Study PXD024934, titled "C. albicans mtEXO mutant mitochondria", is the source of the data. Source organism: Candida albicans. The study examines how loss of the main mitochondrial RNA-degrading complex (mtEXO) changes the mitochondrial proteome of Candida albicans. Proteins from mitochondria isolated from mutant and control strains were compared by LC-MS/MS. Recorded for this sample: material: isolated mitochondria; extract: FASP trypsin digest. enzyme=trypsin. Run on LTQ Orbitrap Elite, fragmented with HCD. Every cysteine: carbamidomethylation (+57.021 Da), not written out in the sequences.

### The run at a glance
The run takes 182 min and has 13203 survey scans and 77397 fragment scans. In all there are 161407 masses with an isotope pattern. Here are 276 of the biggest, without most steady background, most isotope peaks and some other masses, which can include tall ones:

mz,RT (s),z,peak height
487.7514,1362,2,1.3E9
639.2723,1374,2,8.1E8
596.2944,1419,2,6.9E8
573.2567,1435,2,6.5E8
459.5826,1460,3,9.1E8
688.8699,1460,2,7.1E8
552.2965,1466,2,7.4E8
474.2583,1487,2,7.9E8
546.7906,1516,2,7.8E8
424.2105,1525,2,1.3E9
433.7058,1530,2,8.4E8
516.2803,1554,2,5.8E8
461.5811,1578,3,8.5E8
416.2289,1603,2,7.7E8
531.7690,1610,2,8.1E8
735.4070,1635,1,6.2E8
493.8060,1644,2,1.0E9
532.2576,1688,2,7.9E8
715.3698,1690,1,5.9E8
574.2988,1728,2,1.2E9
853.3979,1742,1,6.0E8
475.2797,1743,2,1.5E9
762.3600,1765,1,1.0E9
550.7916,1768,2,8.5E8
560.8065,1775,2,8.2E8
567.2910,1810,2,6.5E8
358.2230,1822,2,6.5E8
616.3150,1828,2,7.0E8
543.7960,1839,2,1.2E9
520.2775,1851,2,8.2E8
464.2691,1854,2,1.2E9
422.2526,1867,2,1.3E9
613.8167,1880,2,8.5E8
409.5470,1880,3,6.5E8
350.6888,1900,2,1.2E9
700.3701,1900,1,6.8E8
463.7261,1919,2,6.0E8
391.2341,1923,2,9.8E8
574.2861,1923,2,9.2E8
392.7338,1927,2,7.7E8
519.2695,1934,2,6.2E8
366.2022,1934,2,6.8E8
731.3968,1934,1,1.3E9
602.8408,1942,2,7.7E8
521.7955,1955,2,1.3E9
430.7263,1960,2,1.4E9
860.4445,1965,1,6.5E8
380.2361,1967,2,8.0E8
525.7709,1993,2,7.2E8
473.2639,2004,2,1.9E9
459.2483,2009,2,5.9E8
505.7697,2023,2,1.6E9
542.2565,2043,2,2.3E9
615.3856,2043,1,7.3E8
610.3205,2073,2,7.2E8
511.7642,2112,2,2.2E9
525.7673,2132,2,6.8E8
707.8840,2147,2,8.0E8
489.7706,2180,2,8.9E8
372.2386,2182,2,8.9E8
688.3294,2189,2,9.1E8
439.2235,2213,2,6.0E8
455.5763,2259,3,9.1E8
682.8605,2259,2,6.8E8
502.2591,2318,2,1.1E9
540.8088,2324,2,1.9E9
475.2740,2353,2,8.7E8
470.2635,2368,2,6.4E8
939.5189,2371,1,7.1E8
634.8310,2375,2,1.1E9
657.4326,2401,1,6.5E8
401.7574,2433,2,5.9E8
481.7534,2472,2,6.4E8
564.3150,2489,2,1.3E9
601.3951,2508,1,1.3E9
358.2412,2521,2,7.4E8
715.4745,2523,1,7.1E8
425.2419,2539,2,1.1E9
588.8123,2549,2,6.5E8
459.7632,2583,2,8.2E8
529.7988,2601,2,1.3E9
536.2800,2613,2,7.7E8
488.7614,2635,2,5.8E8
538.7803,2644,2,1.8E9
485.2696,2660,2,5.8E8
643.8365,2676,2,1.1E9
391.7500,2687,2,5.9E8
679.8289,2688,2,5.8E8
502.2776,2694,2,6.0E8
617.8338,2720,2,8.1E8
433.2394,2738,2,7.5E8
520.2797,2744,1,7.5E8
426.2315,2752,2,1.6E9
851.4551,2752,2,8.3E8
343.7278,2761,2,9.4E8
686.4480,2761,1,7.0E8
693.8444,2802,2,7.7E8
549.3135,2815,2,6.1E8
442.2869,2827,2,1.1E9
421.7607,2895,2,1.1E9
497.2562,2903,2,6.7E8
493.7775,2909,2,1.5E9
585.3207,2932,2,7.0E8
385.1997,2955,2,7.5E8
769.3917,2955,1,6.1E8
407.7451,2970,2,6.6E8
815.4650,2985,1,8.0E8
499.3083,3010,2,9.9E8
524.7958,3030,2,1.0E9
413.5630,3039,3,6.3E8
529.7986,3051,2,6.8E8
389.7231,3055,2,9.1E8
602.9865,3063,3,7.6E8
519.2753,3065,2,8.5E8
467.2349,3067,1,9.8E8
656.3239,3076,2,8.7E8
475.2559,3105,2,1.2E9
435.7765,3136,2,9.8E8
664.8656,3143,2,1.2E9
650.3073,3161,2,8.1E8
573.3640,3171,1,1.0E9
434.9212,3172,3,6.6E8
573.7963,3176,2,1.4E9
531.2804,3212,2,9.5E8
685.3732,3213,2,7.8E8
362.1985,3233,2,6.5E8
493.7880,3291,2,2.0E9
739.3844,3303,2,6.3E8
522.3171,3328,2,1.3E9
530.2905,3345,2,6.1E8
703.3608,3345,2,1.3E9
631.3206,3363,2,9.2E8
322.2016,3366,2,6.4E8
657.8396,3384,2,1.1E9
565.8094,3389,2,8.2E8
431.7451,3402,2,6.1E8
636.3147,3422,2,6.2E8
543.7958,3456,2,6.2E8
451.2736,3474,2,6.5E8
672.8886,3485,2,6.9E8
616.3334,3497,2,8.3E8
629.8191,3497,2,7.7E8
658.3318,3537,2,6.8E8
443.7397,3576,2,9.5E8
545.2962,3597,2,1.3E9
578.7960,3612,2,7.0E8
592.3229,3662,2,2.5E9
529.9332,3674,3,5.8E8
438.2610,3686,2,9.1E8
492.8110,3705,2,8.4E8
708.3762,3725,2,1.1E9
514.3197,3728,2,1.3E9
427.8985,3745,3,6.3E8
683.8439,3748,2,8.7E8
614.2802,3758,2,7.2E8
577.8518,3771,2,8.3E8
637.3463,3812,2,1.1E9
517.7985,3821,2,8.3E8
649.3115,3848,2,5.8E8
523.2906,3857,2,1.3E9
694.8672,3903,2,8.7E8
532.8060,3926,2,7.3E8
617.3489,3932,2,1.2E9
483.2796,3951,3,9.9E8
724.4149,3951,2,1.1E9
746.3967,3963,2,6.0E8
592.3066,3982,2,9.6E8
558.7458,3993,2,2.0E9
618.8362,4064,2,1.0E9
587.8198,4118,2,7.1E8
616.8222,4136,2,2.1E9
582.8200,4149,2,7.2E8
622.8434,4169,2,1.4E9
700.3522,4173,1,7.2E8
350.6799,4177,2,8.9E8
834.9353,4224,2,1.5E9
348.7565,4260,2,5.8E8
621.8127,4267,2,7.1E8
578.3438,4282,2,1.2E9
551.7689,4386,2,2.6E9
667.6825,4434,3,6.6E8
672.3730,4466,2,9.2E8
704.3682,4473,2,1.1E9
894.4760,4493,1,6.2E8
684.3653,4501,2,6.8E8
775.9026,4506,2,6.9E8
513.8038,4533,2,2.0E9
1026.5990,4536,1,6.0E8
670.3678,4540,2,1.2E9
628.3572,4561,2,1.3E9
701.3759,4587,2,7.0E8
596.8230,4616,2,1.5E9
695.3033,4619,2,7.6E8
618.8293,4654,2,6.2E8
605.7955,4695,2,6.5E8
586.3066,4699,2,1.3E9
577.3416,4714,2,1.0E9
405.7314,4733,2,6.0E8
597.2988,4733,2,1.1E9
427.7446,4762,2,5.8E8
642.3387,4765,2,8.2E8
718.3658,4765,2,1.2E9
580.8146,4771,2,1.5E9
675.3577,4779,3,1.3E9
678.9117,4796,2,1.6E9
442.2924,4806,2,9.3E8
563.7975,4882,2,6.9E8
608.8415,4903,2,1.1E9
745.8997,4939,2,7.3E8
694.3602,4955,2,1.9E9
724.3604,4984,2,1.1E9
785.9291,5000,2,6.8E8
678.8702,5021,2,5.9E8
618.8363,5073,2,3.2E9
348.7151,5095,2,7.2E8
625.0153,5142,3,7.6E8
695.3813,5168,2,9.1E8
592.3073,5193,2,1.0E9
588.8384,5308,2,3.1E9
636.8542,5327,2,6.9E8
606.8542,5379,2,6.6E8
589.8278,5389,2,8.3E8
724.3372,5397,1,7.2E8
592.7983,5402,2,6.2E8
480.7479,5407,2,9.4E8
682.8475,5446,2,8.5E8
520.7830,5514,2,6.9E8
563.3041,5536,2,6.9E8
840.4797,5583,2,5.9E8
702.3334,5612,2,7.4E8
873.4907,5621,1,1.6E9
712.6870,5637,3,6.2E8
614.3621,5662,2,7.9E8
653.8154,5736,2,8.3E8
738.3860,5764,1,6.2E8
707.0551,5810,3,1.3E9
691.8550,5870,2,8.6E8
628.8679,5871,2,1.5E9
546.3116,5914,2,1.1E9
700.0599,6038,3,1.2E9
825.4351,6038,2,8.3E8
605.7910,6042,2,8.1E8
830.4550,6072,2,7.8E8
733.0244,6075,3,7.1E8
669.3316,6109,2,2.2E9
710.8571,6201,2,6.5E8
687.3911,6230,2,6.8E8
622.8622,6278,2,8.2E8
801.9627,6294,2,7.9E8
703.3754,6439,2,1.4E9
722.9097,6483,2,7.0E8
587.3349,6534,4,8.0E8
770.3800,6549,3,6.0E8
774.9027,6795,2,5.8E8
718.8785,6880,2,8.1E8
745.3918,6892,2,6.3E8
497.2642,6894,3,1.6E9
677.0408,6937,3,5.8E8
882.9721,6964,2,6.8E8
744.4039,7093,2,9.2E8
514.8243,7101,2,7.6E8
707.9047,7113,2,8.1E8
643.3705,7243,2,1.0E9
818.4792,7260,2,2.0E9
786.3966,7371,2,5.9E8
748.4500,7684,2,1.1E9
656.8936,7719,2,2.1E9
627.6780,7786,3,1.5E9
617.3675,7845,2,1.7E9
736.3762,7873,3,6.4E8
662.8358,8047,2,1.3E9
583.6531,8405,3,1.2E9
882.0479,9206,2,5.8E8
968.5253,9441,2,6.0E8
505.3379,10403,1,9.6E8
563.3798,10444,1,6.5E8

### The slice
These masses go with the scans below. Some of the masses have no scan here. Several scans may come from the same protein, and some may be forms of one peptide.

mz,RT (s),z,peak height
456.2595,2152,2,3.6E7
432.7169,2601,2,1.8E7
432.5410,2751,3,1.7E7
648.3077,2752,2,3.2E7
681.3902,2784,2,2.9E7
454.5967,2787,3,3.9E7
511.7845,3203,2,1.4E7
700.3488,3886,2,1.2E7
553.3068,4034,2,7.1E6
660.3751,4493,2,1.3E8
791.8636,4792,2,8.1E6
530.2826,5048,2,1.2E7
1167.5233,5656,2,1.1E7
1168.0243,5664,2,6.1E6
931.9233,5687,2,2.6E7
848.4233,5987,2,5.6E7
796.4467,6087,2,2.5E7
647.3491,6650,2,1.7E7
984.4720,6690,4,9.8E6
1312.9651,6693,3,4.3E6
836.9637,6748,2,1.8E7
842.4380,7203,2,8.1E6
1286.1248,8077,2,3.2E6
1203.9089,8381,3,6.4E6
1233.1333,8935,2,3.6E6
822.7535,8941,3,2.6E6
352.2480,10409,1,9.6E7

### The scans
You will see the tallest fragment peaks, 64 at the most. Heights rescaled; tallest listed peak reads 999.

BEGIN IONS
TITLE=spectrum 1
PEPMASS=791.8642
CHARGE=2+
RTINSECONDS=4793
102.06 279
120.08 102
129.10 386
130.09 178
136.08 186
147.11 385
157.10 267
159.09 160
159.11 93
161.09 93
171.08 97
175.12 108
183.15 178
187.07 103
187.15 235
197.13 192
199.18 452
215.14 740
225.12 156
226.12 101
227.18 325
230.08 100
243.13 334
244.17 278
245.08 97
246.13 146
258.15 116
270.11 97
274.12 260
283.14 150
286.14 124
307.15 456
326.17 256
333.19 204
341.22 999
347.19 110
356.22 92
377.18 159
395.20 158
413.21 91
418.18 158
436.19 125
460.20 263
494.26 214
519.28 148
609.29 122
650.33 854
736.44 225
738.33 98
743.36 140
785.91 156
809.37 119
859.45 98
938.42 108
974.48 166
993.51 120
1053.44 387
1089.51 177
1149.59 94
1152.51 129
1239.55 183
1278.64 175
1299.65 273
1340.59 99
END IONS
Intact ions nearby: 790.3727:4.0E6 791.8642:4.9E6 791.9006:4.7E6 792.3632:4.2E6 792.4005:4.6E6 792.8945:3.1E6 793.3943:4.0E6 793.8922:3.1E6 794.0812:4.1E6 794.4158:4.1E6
Interpretation: ELTSVDEAEDFAEK (confidence 0.99)
Identified fragments:
| m/z | ion |
|---|---|
| 102.06 | a1 |
| 120.08 | immonium F |
| 129.10 | y1-H2O |
| 130.09 | y1-NH3 |
| 147.11 | y1 |
| 215.14 | a2 |
| 225.12 | b2-H2O |
| 243.13 | b2 |
| 258.15 | y2-H2O |
| 326.17 | b3-H2O |
| 347.19 | y3 |
| 413.21 | b4-H2O |
| 494.26 | y4 |
| 609.29 | y5 |
| 738.33 | y6 |
| 809.37 | y7 |
| 938.42 | y8 |
| 1053.44 | y9 |
| 1152.51 | y10 |
| 1239.55 | y11 |
| 1340.59 | y12 |

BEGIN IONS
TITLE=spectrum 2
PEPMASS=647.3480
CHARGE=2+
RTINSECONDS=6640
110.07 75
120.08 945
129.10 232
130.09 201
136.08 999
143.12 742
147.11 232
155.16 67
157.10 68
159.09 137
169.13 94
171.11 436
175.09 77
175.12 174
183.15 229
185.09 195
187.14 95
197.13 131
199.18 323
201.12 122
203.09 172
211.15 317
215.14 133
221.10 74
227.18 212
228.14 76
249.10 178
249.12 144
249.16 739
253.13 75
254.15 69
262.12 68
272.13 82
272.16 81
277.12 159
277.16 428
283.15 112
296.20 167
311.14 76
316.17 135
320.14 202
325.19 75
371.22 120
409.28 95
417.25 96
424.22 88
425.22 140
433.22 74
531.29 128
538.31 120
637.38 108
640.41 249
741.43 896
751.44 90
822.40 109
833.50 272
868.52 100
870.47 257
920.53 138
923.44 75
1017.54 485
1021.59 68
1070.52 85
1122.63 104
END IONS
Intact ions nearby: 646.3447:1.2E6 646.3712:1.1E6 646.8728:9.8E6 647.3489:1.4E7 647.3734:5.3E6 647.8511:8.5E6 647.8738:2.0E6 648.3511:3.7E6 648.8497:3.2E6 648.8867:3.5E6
Interpretation: LYFEPINLER (confidence 0.99)
Identified fragments:
| m/z | ion |
|---|---|
| 120.08 | immonium F |
| 136.08 | immonium Y |
| 175.12 | y1 |
| 249.16 | a2 |
| 277.16 | b2 |
| 325.19 | internal PIN |
| 371.22 | y6²⁺ |
| 424.22 | b3 |
| 531.29 | y4 |
| 741.43 | y6 |
| 870.47 | y7 |
| 1017.54 | y8 |
Likely also present: AVTTSPVVLFMK, 2+, precursor 646.87. Ions: y1 147.11, b2 171.11, b3 272.16, y3 425.22, y4 538.31, y5 637.38, y7 833.50, b9 868.52, y8 920.53, y9 1021.59, y10 1122.63

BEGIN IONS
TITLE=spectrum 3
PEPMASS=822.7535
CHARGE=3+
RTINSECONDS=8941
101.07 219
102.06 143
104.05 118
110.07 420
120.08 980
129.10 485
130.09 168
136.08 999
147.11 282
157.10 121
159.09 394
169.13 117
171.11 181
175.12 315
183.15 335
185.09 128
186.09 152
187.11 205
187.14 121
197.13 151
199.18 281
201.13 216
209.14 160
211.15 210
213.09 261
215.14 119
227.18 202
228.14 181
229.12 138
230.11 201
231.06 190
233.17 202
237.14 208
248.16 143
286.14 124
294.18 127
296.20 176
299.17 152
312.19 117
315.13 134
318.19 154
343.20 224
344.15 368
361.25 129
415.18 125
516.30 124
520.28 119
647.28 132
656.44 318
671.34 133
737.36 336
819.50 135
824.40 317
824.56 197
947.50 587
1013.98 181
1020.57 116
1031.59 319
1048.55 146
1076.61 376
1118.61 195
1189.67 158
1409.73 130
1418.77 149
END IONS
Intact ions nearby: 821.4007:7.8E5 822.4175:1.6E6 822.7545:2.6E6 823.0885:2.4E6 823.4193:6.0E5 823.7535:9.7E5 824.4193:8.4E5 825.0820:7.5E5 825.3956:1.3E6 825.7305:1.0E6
Interpretation: DDLASYLGQ[Deamidated]AVDVSPDYPVVITK (confidence 0.45); DDLASYLGQAVDVSPDYPVVITK as its M+1 isotope (confidence 0.40)
Either deamidation, or the instrument picked a heavier isotope.
Identified fragments for the leading candidate:
| m/z | ion |
|---|---|
| 129.10 | y1-H2O |
| 130.09 | y1-NH3 |
| 136.08 | immonium Y |
| 147.11 | y1 |
| 231.06 | b2 |
| 248.16 | y2 |
| 286.14 | internal AVD |
| 296.20 | internal PVV |
| 344.15 | b3 |
| 361.25 | y3 |
| 415.18 | b4 |
| 516.30 | y9²⁺ |
| 647.28 | b6-H2O |
| 656.44 | y6 |
| 671.34 | internal PDYPVV |
| 819.50 | y7 |
| 1031.59 | y9 |
| 1118.61 | y10 |

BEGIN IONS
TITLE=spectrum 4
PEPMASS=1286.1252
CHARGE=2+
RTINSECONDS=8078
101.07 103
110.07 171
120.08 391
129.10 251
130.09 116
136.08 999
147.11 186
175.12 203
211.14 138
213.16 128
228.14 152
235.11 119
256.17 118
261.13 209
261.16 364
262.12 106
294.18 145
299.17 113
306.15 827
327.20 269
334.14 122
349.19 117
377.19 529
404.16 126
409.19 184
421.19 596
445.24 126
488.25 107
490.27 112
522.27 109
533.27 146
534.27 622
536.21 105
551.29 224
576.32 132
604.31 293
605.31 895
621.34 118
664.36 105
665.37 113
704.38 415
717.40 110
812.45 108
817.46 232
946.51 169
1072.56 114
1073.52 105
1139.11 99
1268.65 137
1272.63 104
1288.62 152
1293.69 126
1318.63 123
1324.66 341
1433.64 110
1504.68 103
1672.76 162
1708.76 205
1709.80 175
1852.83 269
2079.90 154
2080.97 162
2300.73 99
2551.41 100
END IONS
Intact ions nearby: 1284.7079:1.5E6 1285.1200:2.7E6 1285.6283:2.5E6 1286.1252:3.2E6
Interpretation: AAYALGGLGSGFADNEEELVALCNK as its M+2 isotope (confidence 0.99)
Identified fragments:
| m/z | ion |
|---|---|
| 120.08 | immonium F |
| 129.10 | y1-H2O |
| 130.09 | y1-NH3 |
| 136.08 | immonium Y |
| 147.11 | y1 |
| 213.16 | internal LV |
| 228.14 | internal LGG |
| 235.11 | internal AY |
| 261.16 | y2 |
| 299.17 | internal ALGG |
| 306.15 | b3 |
| 334.14 | internal FAD |
| 349.19 | a4 |
| 377.19 | b4 |
| 404.16 | y3-NH3 |
| 421.19 | y3 |
| 490.27 | b5 |
| 534.27 | y4 |
| 576.32 | a7 |
| 604.31 | b7 |
| 605.31 | y5 |
| 704.38 | y6 |
| 717.40 | b8 |
| 817.46 | y7 |
| 946.51 | y8 |
| 1318.63 | y11 |
| 1433.64 | y12 |
| 1504.68 | y13 |
| 1708.76 | y15 |
| 1852.83 | y17 |

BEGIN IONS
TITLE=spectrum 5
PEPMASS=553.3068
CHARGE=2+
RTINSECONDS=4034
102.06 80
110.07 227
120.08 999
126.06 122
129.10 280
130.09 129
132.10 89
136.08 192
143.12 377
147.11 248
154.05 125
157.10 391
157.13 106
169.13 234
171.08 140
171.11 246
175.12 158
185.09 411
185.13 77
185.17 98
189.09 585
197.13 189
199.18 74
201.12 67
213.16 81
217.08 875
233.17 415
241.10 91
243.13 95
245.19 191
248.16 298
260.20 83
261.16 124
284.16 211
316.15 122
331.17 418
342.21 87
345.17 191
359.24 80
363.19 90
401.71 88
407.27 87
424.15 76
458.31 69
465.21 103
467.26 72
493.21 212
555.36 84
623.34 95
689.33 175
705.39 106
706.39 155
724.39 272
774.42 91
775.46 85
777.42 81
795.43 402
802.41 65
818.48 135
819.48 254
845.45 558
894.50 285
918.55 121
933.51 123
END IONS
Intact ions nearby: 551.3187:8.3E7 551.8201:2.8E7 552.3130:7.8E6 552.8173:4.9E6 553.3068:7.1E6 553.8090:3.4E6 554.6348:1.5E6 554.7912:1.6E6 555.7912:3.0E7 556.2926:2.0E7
Interpretation: FLGSNEVAIR (confidence 0.90)
Identified fragments:
| m/z | ion |
|---|---|
| 102.06 | immonium E |
| 120.08 | immonium F |
| 175.12 | y1 |
| 233.17 | a2 |
| 261.16 | b2 |
| 359.24 | y3 |
| 458.31 | y4 |
| 845.45 | y8 |

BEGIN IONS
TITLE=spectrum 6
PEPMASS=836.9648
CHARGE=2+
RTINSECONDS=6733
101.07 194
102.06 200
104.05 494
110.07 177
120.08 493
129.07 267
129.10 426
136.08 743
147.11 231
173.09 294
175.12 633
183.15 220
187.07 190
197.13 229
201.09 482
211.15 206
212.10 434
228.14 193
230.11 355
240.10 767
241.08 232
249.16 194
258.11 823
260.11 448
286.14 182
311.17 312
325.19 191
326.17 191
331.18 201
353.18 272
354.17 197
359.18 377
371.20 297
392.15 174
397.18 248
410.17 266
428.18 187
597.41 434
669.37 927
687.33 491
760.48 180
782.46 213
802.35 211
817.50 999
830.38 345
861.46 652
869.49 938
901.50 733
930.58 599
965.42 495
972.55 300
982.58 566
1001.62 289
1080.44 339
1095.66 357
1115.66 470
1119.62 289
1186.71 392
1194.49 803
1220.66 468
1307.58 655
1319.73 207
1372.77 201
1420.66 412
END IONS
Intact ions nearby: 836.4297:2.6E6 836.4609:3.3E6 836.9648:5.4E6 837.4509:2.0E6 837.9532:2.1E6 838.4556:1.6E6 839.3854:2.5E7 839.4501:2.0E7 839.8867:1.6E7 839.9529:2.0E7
Interpretation: EAVDAANAIGYPLIVR as its M+1 isotope (confidence 0.99)
Identified fragments:
| m/z | ion |
|---|---|
| 102.06 | a1 |
| 136.08 | immonium Y |
| 173.09 | a2 |
| 175.12 | y1 |
| 201.09 | b2 |
| 258.11 | internal DAA |
| 286.14 | internal AVD |
| 397.18 | b4-H2O |
| 597.41 | y5 |
| 760.48 | y6 |
| 817.50 | y7 |
| 930.58 | y8 |
| 1001.62 | y9 |
| 1115.66 | y10 |
| 1186.71 | y11 |
| 1372.77 | y13 |

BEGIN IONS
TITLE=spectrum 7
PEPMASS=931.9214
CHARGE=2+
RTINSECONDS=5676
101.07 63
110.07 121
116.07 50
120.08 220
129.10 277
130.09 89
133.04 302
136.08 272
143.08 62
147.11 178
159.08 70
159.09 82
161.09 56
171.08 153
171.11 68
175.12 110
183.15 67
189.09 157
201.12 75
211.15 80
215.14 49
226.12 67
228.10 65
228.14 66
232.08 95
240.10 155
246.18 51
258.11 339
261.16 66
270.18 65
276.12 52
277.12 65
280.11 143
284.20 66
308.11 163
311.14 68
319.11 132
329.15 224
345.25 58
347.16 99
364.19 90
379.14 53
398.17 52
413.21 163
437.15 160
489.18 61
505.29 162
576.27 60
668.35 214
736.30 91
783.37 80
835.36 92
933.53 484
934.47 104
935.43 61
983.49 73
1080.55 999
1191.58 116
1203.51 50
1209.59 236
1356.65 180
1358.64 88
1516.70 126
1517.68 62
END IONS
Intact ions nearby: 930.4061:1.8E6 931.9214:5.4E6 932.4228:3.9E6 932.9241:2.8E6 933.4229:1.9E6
Interpretation: STSACFEPSLDYCVVK (confidence 0.99)
Identified fragments:
| m/z | ion |
|---|---|
| 120.08 | immonium F |
| 129.10 | y1-H2O |
| 130.09 | y1-NH3 |
| 133.04 | immonium C(cam) |
| 136.08 | immonium Y |
| 147.11 | y1 |
| 159.08 | internal SA |
| 161.09 | a2 |
| 171.08 | b2-H2O |
| 189.09 | b2 |
| 201.12 | internal SL |
| 232.08 | internal AC |
| 246.18 | y2 |
| 258.11 | b3-H2O |
| 276.12 | b3 |
| 277.12 | internal FE |
| 280.11 | internal CF-CO |
| 308.11 | internal CF |
| 319.11 | internal SAC |
| 329.15 | b4-H2O |
| 345.25 | y3 |
| 347.16 | b4 |
| 379.14 | internal ACF |
| 413.21 | internal PSLD |
| 437.15 | internal CFE |
| 489.18 | b5-H2O |
| 505.29 | y4 |
| 576.27 | internal PSLDY |
| 668.35 | y5 |
| 736.30 | internal PSLDYC |
| 783.37 | y6 |
| 983.49 | y8 |
| 1080.55 | y9 |
| 1191.58 | y10-H2O |
| 1209.59 | y10 |
| 1356.65 | y11 |
| 1516.70 | y12 |

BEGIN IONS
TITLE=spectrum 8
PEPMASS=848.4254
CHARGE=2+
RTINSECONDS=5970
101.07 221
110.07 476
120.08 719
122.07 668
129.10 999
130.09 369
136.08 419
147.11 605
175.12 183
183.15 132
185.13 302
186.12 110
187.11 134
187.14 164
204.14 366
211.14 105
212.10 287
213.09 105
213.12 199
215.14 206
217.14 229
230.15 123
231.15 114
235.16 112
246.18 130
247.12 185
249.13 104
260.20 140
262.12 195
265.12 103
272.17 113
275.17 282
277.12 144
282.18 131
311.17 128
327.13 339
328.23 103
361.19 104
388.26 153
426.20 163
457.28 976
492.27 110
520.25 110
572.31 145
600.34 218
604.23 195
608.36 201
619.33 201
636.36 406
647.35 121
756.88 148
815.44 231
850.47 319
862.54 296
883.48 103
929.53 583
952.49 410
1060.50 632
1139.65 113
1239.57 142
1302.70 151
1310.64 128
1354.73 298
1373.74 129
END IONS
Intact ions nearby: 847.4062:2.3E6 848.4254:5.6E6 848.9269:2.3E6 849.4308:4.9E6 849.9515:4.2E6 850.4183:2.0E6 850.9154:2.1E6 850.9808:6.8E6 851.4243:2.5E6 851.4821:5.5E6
Interpretation: KFFNVPEFDDPNVK (confidence 0.90)
Identified fragments:
| m/z | ion |
|---|---|
| 120.08 | immonium F |
| 129.10 | y1-H2O |
| 130.09 | y1-NH3 |
| 147.11 | y1 |
| 246.18 | y2 |
| 311.17 | internal NVP |
| 327.13 | internal DPN |
| 361.19 | internal FNV |
| 426.20 | internal DPNV |
| 457.28 | y4 |
| 520.25 | b4-NH3 |
| 572.31 | y5 |
| 604.23 | internal PEFDD |
| 608.36 | a5 |
| 619.33 | b5-NH3 |
| 636.36 | b5 |
| 1060.50 | y9 |
| 1239.57 | b10 |

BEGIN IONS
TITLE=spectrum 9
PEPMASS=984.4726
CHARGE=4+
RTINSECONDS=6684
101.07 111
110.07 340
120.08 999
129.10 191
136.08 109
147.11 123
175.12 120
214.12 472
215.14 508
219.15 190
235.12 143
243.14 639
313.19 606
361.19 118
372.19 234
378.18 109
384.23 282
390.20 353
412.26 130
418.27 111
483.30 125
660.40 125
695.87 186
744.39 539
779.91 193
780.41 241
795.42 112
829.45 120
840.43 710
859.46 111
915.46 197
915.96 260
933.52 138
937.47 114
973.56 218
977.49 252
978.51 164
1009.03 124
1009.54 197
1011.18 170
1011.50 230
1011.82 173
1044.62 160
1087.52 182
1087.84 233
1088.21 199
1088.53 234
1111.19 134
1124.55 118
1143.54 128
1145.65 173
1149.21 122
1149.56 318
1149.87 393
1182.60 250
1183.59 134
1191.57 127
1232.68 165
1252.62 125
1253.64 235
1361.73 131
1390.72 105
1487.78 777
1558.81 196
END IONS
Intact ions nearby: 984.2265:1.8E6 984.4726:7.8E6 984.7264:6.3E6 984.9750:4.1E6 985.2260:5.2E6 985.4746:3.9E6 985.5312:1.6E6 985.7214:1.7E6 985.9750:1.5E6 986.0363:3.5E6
Interpretation: ELFVNANDGSNEGIYHESKPFFSVQFHPESTPGPR as its M+1 isotope (confidence 0.75)
Identified fragments:
| m/z | ion |
|---|---|
| 101.07 | immonium Q |
| 110.07 | immonium H |
| 120.08 | immonium F |
| 136.08 | immonium Y |
| 175.12 | y1 |
| 215.14 | a2 |
| 243.14 | b2 |
| 313.19 | internal SKP |
| 361.19 | internal FVN |
| 372.19 | y7²⁺ |
| 390.20 | b3 |
| 840.43 | y8 |
| 915.46 | y16²⁺ |
| 915.96 | y16²⁺ isotope |
| 977.49 | y9 |
| 1111.19 | y30³⁺ |
| 1124.55 | y10 |
| 1149.21 | y31³⁺ |
| 1149.56 | y31³⁺ isotope |
| 1252.62 | y11 |

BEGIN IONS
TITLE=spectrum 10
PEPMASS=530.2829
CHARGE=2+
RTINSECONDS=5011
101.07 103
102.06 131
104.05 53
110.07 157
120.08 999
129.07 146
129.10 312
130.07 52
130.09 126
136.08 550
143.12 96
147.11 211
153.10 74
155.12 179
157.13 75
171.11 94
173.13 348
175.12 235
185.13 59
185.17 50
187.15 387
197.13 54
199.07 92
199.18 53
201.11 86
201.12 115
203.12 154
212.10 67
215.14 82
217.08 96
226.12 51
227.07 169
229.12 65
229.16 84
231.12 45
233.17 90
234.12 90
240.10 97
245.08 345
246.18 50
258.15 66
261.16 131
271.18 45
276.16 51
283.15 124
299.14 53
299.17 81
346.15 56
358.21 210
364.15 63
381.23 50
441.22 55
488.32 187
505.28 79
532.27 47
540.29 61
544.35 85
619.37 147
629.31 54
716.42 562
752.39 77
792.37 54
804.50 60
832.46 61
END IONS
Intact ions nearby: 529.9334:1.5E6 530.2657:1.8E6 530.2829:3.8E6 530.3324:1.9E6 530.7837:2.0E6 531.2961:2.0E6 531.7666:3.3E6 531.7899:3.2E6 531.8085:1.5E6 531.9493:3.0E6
Interpretation: EDVPMSILR (confidence 0.99)
Identified fragments:
| m/z | ion |
|---|---|
| 102.06 | a1 |
| 104.05 | immonium M |
| 175.12 | y1 |
| 217.08 | a2 |
| 227.07 | b2-H2O |
| 245.08 | b2 |
| 271.18 | y2-NH3 |
| 488.32 | y4 |
| 619.37 | y5 |
| 716.42 | y6 |

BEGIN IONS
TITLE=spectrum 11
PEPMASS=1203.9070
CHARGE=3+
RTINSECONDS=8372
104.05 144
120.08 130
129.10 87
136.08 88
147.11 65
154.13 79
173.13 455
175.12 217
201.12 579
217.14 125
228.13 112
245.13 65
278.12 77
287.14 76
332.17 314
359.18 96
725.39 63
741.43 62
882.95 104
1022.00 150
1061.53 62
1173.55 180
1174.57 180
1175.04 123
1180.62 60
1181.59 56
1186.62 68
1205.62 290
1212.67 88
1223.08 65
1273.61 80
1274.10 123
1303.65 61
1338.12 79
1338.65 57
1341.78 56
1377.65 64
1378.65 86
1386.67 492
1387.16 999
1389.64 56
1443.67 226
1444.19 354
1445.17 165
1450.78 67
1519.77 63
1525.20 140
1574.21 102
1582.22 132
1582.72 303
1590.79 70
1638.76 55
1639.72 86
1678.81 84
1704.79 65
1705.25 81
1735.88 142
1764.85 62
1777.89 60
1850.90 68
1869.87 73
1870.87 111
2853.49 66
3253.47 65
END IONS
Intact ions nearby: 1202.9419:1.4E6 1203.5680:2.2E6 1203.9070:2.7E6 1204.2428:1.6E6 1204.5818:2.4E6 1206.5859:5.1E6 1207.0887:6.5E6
Interpretation: TVMINYNPETVSTDYDEADRLYFEPINLER as its M+2 isotope (confidence 0.50); TVMIN[Deamidated]YNPETVSTDYDEADRLYFEPINLER as its M+1 isotope (confidence 0.40)
Either deamidation, or the instrument picked a heavier isotope.
Identified fragments for the leading candidate:
| m/z | ion |
|---|---|
| 104.05 | immonium M |
| 120.08 | immonium F |
| 136.08 | immonium Y |
| 173.13 | a2 |
| 175.12 | y1 |
| 201.12 | b2 |
| 217.14 | internal MI-CO |
| 228.13 | internal IN |
| 245.13 | internal MI |
| 278.12 | internal NY |
| 332.17 | b3 |
| 359.18 | internal MIN |
| 725.39 | y11²⁺ |
| 741.43 | y6 |
| 882.95 | y14²⁺ |
| 1022.00 | y16²⁺ |
| 1173.55 | y19²⁺ |
| 1180.62 | y9 |
| 1223.08 | y20²⁺ |
| 1273.61 | y21²⁺ |
| 1338.12 | y22²⁺ |
| 1377.65 | y23-H2O²⁺ |
| 1386.67 | y23²⁺ |
| 1387.16 | y23²⁺ isotope |
| 1443.67 | y24²⁺ |
| 1525.20 | y25²⁺ |
| 1582.22 | y26²⁺ |
| 1582.72 | y26²⁺ isotope |
| 1638.76 | y27²⁺ |

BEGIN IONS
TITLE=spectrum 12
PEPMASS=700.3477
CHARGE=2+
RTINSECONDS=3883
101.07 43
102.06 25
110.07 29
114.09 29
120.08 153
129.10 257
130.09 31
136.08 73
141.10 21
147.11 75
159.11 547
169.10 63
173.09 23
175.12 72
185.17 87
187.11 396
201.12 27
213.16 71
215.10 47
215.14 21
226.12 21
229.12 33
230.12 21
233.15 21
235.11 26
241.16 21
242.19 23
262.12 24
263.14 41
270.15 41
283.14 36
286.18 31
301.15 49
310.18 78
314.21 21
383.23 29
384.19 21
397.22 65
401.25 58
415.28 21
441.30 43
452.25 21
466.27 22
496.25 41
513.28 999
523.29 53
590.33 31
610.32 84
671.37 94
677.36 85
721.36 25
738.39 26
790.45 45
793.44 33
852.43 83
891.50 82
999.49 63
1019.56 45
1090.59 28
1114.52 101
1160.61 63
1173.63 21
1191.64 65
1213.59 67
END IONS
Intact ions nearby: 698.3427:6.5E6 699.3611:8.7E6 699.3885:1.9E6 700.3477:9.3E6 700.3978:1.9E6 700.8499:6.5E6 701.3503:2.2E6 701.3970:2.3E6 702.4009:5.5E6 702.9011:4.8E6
Interpretation: SVVDFNQSGGVYK (confidence 0.99)
Identified fragments:
| m/z | ion |
|---|---|
| 101.07 | immonium Q |
| 120.08 | immonium F |
| 129.10 | y1-H2O |
| 130.09 | y1-NH3 |
| 136.08 | immonium Y |
| 147.11 | y1 |
| 159.11 | a2 |
| 169.10 | b2-H2O |
| 187.11 | b2 |
| 286.18 | b3 |
| 301.15 | internal SGGV |
| 310.18 | y2 |
| 466.27 | y4 |
| 523.29 | y5 |
| 610.32 | y6 |
| 721.36 | y7-NH3 |
| 738.39 | y7 |
| 852.43 | y8 |
| 999.49 | y9 |
| 1114.52 | y10 |
| 1213.59 | y11 |

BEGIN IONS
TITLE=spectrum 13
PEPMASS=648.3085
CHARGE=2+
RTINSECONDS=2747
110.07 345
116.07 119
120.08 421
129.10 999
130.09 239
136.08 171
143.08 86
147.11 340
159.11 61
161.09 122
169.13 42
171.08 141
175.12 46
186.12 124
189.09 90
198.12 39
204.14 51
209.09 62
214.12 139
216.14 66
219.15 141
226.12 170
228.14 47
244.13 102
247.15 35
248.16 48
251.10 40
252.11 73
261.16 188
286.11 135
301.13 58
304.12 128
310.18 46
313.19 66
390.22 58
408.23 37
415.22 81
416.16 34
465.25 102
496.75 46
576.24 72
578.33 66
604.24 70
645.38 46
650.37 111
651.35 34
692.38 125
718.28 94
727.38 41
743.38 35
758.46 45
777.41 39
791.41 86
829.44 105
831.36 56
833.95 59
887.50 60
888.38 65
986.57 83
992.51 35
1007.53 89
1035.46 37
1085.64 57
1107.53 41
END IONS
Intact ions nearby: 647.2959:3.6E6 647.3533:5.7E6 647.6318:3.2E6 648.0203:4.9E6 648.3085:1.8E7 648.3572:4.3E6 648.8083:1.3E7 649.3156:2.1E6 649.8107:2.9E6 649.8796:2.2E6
Interpretation: STDYHNLGFNK (confidence 0.99)
Identified fragments:
| m/z | ion |
|---|---|
| 110.07 | immonium H |
| 120.08 | immonium F |
| 129.10 | y1-H2O |
| 130.09 | y1-NH3 |
| 136.08 | immonium Y |
| 147.11 | y1 |
| 161.09 | a2 |
| 171.08 | b2-H2O |
| 189.09 | b2 |
| 228.14 | internal NL |
| 244.13 | y2-NH3 |
| 252.11 | internal HN |
| 261.16 | y2 |
| 286.11 | b3-H2O |
| 301.13 | internal YH |
| 304.12 | b3 |
| 390.22 | y3-H2O |
| 408.23 | y3 |
| 415.22 | y7²⁺ |
| 416.16 | internal DYH |
| 465.25 | y4 |
| 496.75 | y8²⁺ |
| 576.24 | a5 |
| 578.33 | y5 |
| 604.24 | b5 |
| 692.38 | y6 |
| 718.28 | b6 |
| 829.44 | y7 |
| 831.36 | b7 |
| 888.38 | b8 |
| 992.51 | y8 |
| 1035.46 | b9 |
| 1107.53 | y9 |

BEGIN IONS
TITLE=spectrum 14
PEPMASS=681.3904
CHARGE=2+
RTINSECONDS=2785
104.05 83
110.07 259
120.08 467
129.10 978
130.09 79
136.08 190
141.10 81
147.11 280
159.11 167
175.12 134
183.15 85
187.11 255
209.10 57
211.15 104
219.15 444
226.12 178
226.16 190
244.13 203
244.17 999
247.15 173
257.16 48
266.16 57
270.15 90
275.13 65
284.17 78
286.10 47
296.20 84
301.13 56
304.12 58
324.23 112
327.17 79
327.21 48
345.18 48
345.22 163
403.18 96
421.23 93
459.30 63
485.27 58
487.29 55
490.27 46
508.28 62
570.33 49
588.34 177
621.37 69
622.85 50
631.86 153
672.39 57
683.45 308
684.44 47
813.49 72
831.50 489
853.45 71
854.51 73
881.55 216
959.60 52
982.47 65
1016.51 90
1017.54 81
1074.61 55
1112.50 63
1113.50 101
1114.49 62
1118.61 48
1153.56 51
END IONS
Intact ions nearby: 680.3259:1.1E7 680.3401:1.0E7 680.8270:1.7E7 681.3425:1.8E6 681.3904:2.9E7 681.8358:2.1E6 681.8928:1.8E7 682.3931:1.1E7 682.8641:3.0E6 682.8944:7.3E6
Interpretation: VSTDKPILYTPK (confidence 0.99)
Identified fragments:
| m/z | ion |
|---|---|
| 129.10 | y1-H2O |
| 130.09 | y1-NH3 |
| 136.08 | immonium Y |
| 147.11 | y1 |
| 159.11 | a2 |
| 183.15 | internal PI-CO |
| 187.11 | b2 |
| 211.15 | internal PI |
| 226.16 | y2-H2O |
| 244.13 | internal DK |
| 244.17 | y2 |
| 270.15 | b3-H2O |
| 286.10 | internal STD-H2O |
| 304.12 | internal STD |
| 324.23 | internal PIL |
| 327.17 | internal TDK-H2O |
| 327.21 | y3-H2O |
| 345.18 | internal TDK |
| 345.22 | y3 |
| 403.18 | b4 |
| 487.29 | internal PILY |
| 490.27 | y4-H2O |
| 508.28 | y4 |
| 588.34 | y10²⁺ |
| 621.37 | y5 |
| 622.85 | y11-H2O²⁺ |
| 631.86 | y11²⁺ |
| 672.39 | precursor-H2O²⁺ |
| 813.49 | y7-H2O |
| 831.50 | y7 |
| 854.51 | b8 |
| 959.60 | y8 |
| 1074.61 | y9 |
| 1118.61 | b10 |

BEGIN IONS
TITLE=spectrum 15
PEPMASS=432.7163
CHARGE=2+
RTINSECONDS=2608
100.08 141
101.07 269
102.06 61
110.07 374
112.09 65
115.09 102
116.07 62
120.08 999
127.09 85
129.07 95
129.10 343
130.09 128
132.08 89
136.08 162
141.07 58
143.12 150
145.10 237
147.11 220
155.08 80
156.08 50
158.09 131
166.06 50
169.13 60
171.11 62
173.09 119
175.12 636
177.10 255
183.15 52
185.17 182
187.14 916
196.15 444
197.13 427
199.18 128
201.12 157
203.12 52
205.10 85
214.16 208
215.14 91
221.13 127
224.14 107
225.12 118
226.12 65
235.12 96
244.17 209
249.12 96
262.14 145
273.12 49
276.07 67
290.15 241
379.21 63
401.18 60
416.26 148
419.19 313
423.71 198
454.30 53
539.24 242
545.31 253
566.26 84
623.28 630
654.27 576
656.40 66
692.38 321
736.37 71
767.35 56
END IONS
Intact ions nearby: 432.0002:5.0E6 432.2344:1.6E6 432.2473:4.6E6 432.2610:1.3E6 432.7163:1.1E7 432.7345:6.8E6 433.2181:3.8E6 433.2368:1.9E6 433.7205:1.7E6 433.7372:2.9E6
Interpretation: QLGFEDR (confidence 0.99)
Identified fragments:
| m/z | ion |
|---|---|
| 101.07 | a1 |
| 102.06 | immonium E |
| 112.09 | immonium R-NH3 |
| 120.08 | immonium F |
| 158.09 | y1-NH3 |
| 175.12 | y1 |
| 214.16 | a2 |
| 224.14 | b2-H2O |
| 225.12 | b2-NH3 |
| 273.12 | y2-NH3 |
| 290.15 | y2 |
| 401.18 | y3-H2O |
| 419.19 | y3 |
| 423.71 | precursor-H2O²⁺ |
| 566.26 | y4 |
| 623.28 | y5 |
| 736.37 | y6 |

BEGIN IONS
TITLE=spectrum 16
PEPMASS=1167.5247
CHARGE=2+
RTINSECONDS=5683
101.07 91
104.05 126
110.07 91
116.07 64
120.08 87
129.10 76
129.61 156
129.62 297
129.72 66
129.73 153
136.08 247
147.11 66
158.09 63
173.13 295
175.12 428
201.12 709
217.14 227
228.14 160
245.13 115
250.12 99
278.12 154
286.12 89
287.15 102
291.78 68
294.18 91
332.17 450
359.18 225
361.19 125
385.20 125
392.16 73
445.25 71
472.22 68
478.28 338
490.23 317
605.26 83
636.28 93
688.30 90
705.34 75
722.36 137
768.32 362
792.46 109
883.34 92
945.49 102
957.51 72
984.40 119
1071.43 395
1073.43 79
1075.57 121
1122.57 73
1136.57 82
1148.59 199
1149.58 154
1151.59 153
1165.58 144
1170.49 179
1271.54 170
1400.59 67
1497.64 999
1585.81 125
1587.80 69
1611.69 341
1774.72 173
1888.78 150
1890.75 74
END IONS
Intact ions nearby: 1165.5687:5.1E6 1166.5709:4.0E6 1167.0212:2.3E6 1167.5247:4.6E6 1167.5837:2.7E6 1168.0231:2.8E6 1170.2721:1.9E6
Interpretation: TVMINYNPETVSTDYDEADR as its M+1 isotope (confidence 0.99)
Identified fragments:
| m/z | ion |
|---|---|
| 104.05 | immonium M |
| 136.08 | immonium Y |
| 158.09 | y1-NH3 |
| 173.13 | a2 |
| 175.12 | y1 |
| 201.12 | b2 |
| 217.14 | internal MI-CO |
| 228.14 | internal IN |
| 245.13 | internal MI |
| 250.12 | internal NY-CO |
| 278.12 | internal NY |
| 332.17 | b3 |
| 359.18 | internal MIN |
| 361.19 | y3 |
| 392.16 | internal NYN |
| 445.25 | b4 |
| 472.22 | y4-H2O |
| 490.23 | y4 |
| 605.26 | y5 |
| 636.28 | y11²⁺ |
| 705.34 | b6-NH3 |
| 722.36 | b6 |
| 768.32 | y6 |
| 883.34 | y7 |
| 984.40 | y8 |
| 1071.43 | y9 |
| 1170.49 | y10 |
| 1271.54 | y11 |
| 1400.59 | y12 |
| 1497.64 | y13 |
| 1611.69 | y14 |
| 1774.72 | y15 |
| 1888.78 | y16 |

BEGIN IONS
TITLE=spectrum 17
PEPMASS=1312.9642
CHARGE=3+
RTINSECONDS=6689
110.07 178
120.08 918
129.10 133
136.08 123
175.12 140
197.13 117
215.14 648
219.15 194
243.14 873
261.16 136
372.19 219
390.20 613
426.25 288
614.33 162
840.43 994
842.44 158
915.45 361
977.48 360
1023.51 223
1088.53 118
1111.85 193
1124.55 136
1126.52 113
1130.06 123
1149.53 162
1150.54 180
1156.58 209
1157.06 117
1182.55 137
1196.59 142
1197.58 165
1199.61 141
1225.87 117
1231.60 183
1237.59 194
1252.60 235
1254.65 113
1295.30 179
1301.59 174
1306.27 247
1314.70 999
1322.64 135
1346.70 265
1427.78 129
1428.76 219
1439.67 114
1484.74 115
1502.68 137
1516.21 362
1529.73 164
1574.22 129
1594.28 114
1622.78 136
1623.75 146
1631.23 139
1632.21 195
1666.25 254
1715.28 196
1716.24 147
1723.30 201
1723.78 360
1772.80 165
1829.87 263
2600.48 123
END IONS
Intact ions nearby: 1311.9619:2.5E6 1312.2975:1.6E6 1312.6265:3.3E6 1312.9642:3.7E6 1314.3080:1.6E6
Interpretation: ELFVNANDGSNEGIYHESKPFFSVQFHPESTPGPR as its M+3 isotope (confidence 0.85); ELFVNAN[Deamidated]DGSNEGIYHESKPFFSVQFHPESTPGPR as its M+2 isotope (confidence 0.10)
Either deamidation, or the instrument picked a heavier isotope.
Identified fragments for the leading candidate:
| m/z | ion |
|---|---|
| 110.07 | immonium H |
| 120.08 | immonium F |
| 136.08 | immonium Y |
| 175.12 | y1 |
| 215.14 | a2 |
| 243.14 | b2 |
| 261.16 | internal LF |
| 372.19 | y7²⁺ |
| 390.20 | b3 |
| 426.25 | y4 |
| 614.33 | y6 |
| 840.43 | y8 |
| 915.45 | y16²⁺ |
| 977.48 | y9 |
| 1124.55 | y10 |
| 1237.59 | y21²⁺ |
| 1252.60 | y11 |
| 1306.27 | precursor-NH3³⁺ |
| 1322.64 | y23²⁺ |
| 1516.21 | y27²⁺ |
| 1623.75 | b15 |
| 1666.25 | y30²⁺ |
| 1723.30 | y31²⁺ |
| 1772.80 | y32²⁺ |
| 1829.87 | y16 |

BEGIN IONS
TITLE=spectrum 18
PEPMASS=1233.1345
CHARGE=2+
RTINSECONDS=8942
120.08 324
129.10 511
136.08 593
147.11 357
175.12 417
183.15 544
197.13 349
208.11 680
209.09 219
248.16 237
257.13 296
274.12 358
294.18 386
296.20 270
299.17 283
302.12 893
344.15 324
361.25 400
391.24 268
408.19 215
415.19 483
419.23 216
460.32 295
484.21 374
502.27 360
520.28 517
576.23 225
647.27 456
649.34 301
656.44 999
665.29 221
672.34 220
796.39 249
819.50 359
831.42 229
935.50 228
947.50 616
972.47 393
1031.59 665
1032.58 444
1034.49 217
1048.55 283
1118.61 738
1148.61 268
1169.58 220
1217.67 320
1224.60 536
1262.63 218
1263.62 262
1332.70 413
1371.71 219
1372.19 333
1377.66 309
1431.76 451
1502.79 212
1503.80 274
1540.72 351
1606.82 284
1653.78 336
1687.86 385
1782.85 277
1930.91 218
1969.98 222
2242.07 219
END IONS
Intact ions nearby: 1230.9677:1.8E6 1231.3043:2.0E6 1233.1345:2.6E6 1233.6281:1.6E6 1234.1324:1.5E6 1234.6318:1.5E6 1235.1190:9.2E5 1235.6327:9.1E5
Interpretation: DDLASYLGQAVDVSPDYPVVITK (confidence 0.99)
Identified fragments:
| m/z | ion |
|---|---|
| 129.10 | y1-H2O |
| 136.08 | immonium Y |
| 147.11 | y1 |
| 248.16 | y2 |
| 257.13 | internal GQA |
| 296.20 | internal PVV |
| 299.17 | internal LGQ |
| 344.15 | b3 |
| 361.25 | y3 |
| 460.32 | y4 |
| 484.21 | b5-H2O |
| 647.27 | b6-H2O |
| 656.44 | y6 |
| 665.29 | b6 |
| 819.50 | y7 |
| 1031.59 | y9 |
| 1034.49 | b10 |
| 1118.61 | y10 |
| 1217.67 | y11 |
| 1224.60 | precursor-NH3²⁺ |
| 1332.70 | y12 |
| 1431.76 | y13 |
| 1502.79 | y14 |
| 1503.80 | y14 isotope |
| 1687.86 | y16 |

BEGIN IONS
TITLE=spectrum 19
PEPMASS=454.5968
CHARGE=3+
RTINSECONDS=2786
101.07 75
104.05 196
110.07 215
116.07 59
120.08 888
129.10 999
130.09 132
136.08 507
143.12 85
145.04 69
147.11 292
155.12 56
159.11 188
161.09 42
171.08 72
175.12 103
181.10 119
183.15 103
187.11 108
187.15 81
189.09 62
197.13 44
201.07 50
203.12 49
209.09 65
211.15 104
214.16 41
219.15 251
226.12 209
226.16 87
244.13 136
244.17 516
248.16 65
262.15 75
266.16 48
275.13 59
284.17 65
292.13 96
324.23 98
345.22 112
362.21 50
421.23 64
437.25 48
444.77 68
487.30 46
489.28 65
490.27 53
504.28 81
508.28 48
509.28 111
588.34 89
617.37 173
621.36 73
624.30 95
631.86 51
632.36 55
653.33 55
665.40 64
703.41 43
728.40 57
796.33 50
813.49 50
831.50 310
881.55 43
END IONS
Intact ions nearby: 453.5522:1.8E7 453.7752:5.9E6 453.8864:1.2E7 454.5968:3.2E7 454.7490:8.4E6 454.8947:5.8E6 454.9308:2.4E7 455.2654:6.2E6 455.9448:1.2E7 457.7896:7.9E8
The same neutral mass as scan 14, in a different charge state and at about the same time. Shared peaks include scan 14's y1, y2, y3, y4, y5, y7, y10²⁺ and y11²⁺.
Interpretation: VSTDKPILYTPK (confidence 0.99)
Identified fragments:
| m/z | ion |
|---|---|
| 129.10 | y1-H2O |
| 130.09 | y1-NH3 |
| 136.08 | immonium Y |
| 147.11 | y1 |
| 159.11 | a2 |
| 187.11 | b2 |
| 226.16 | y2-H2O |
| 244.17 | y2 |
| 324.23 | internal PIL |
| 345.22 | y3 |
| 362.21 | b7-H2O²⁺ |
| 487.30 | internal PILY |
| 490.27 | y4-H2O |
| 508.28 | y4 |
| 588.34 | y10²⁺ |
| 621.36 | y5 |
| 631.86 | y11²⁺ |
| 632.36 | y11²⁺ isotope |
| 813.49 | y7-H2O |
| 831.50 | y7 |

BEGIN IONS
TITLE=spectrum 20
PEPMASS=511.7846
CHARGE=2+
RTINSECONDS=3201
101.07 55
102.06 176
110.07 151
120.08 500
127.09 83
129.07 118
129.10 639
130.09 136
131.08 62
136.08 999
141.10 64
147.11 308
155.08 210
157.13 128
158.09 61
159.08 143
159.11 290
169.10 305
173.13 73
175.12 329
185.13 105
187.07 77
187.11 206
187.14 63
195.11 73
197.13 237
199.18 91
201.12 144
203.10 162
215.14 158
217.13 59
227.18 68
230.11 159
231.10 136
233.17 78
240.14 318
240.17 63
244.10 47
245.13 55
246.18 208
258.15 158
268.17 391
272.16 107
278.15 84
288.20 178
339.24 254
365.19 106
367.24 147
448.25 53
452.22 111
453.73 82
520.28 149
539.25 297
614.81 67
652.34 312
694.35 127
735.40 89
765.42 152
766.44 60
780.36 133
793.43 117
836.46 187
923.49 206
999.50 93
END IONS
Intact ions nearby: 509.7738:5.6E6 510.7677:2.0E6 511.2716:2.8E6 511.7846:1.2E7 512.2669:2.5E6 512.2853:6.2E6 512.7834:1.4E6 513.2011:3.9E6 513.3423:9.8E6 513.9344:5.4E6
Interpretation: VSALLSSSMK (confidence 0.99)
Identified fragments:
| m/z | ion |
|---|---|
| 129.10 | y1-H2O |
| 130.09 | y1-NH3 |
| 147.11 | y1 |
| 159.11 | a2 |
| 169.10 | b2-H2O |
| 187.11 | b2 |
| 240.14 | b3-H2O |
| 258.15 | b3 |
| 272.16 | internal SAL |
| 278.15 | y2 |
| 365.19 | y3 |
| 452.22 | y4 |
| 539.25 | y5 |
| 652.34 | y6 |
| 765.42 | y7 |
| 836.46 | y8 |
| 923.49 | y9 |

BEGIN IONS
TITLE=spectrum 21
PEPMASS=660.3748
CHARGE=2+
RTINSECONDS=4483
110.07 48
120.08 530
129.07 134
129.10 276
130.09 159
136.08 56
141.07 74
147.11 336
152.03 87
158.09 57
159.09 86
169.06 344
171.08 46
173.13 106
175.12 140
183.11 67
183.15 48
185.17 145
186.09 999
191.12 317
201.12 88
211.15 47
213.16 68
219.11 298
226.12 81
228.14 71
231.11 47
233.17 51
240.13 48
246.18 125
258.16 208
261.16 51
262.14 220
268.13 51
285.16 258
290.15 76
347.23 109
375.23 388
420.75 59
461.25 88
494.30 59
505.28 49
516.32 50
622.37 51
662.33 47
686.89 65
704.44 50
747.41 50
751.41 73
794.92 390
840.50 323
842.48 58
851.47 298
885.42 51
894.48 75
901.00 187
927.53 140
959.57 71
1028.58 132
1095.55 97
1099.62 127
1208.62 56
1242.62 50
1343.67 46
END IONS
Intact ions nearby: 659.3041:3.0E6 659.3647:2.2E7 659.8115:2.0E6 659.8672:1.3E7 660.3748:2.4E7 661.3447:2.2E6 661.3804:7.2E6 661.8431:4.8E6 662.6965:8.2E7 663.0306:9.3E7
Interpretation: AFATSPQVLVER as its M+2 isotope (confidence 0.90)
Identified fragments:
| m/z | ion |
|---|---|
| 120.08 | immonium F |
| 158.09 | y1-NH3 |
| 175.12 | y1 |
| 191.12 | a2 |
| 219.11 | b2 |
| 290.15 | b3 |
| 420.75 | y7²⁺ |
| 516.32 | y4 |
| 840.50 | y7 |
| 927.53 | y8 |
| 1028.58 | y9 |
| 1099.62 | y10 |

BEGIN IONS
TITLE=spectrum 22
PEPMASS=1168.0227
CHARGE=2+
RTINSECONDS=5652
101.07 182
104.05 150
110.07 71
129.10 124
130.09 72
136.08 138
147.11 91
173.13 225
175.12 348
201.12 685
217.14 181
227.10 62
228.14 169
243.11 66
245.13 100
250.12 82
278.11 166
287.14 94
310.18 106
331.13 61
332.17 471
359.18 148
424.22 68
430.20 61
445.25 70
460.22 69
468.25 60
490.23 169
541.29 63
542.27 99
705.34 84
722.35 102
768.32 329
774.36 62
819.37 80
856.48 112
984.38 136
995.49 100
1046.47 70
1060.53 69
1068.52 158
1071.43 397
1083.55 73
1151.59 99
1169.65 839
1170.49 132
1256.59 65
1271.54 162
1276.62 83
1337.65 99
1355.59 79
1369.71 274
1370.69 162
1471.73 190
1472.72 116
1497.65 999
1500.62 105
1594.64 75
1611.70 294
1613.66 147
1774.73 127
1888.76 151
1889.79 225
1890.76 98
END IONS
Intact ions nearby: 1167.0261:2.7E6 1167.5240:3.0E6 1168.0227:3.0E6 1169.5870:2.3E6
Interpretation: TVMINYNPETVSTDYDEADR as its M+2 isotope (confidence 0.99)
Identified fragments:
| m/z | ion |
|---|---|
| 104.05 | immonium M |
| 136.08 | immonium Y |
| 173.13 | a2 |
| 175.12 | y1 |
| 201.12 | b2 |
| 217.14 | internal MI-CO |
| 227.10 | internal PE |
| 228.14 | internal IN |
| 245.13 | internal MI |
| 250.12 | internal NY-CO |
| 278.11 | internal NY |
| 332.17 | b3 |
| 359.18 | internal MIN |
| 445.25 | b4 |
| 490.23 | y4 |
| 542.27 | b5-NH3 |
| 705.34 | b6-NH3 |
| 722.35 | b6 |
| 768.32 | y6 |
| 819.37 | b7-NH3 |
| 984.38 | y8 |
| 1071.43 | y9 |
| 1170.49 | y10 |
| 1271.54 | y11 |
| 1497.65 | y13 |
| 1594.64 | y14-NH3 |
| 1611.70 | y14 |
| 1774.73 | y15 |
| 1888.76 | y16 |

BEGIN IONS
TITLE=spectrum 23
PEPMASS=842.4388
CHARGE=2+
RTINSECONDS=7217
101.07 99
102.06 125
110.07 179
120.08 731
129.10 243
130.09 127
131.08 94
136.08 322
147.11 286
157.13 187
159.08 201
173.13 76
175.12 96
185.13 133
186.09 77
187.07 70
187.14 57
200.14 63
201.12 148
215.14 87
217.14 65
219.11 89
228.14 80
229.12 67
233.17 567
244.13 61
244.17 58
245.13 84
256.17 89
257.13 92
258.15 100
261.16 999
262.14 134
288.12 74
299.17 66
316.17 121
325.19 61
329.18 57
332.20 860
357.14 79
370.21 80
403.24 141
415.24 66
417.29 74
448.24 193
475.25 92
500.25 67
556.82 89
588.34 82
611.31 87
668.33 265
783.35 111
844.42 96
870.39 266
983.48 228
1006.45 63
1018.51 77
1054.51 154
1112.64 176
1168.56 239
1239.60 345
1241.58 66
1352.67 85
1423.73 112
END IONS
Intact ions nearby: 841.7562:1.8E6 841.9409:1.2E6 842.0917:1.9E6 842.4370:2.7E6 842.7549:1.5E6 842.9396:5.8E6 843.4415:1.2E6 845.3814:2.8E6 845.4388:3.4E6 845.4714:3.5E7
Interpretation: LFAIANALSDGYSVDK (confidence 0.99)
Identified fragments:
| m/z | ion |
|---|---|
| 120.08 | immonium F |
| 129.10 | y1-H2O |
| 130.09 | y1-NH3 |
| 136.08 | immonium Y |
| 147.11 | y1 |
| 157.13 | internal AI-CO |
| 173.13 | internal LS-CO |
| 185.13 | internal AI |
| 186.09 | internal AN |
| 201.12 | internal LS |
| 219.11 | internal FA |
| 233.17 | a2 |
| 244.13 | y2-H2O |
| 256.17 | internal AIA |
| 257.13 | internal ANA |
| 261.16 | b2 |
| 262.14 | y2 |
| 299.17 | internal IAN |
| 332.20 | b3 |
| 370.21 | internal AIAN |
| 403.24 | internal FAIA |
| 448.24 | y4 |
| 611.31 | y5 |
| 668.33 | y6 |
| 783.35 | y7 |
| 870.39 | y8 |
| 983.48 | y9 |
| 1054.51 | y10 |
| 1168.56 | y11 |
| 1239.60 | y12 |
| 1352.67 | y13 |
| 1423.73 | y14 |

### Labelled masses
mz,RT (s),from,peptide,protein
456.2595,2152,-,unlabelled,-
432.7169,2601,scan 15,QLGFEDR,URA2
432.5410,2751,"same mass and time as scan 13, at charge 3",STDYHNLGFNK,URA2
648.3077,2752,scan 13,STDYHNLGFNK,URA2
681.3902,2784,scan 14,VSTDKPILYTPK,URA2
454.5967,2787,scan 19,VSTDKPILYTPK,URA2
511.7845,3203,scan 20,VSALLSSSMK,URA2
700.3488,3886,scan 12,SVVDFNQSGGVYK,URA2
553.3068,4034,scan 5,FLGSNEVAIR,URA2
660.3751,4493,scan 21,AFATSPQVLVER as its M+2 isotope,URA2
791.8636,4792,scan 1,ELTSVDEAEDFAEK,URA2
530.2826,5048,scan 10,EDVPMSILR,URA2
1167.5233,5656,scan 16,TVMINYNPETVSTDYDEADR as its M+1 isotope,URA2
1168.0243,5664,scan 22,TVMINYNPETVSTDYDEADR as its M+2 isotope,URA2
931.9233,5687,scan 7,STSACFEPSLDYCVVK,URA2
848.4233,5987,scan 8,KFFNVPEFDDPNVK,URA2
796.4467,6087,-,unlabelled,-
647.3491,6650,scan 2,LYFEPINLER,URA2
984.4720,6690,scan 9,ELFVNANDGSNEGIYHESKPFFSVQFHPESTPGPR as its M+1 isotope (uncertain),"URA2, if the peptide is right"
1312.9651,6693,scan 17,ELFVNANDGSNEGIYHESKPFFSVQFHPESTPGPR as its M+3 isotope,URA2
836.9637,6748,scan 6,EAVDAANAIGYPLIVR as its M+1 isotope,URA2
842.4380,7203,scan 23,LFAIANALSDGYSVDK,URA2
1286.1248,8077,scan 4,AAYALGGLGSGFADNEEELVALCNK as its M+2 isotope,URA2
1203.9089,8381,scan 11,TVMINYNPETVSTDYDEADRLYFEPINLER as its M+2 isotope (uncertain),URA2
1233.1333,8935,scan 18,DDLASYLGQAVDVSPDYPVVITK,URA2
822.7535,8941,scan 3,DDLASYLGQ[Deamidated]AVDVSPDYPVVITK (uncertain),URA2
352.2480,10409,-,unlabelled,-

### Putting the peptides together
- Scans 1, 2, 3, 4, 5, 6, 7, 8, 10, 11, 12, 13, 14, 15, 16, 17, 18, 19, 20, 21, 22 and 23: 19 peptides of Pyrimidine-specific carbamoyl phosphate synthase-aspartate carbamoyl transferase (URA2, A0A1D8PTD1). These scans cover residues 185-198, 204-215, 363-397, 409-421, 587-639, 772-787, 799-808, 830-840, 861-876, 908-916, 920-926, 931-940, 1021-1050, 1119-1132 and 1157-1179 of its 2216 residues. Scan 9 may belong here too.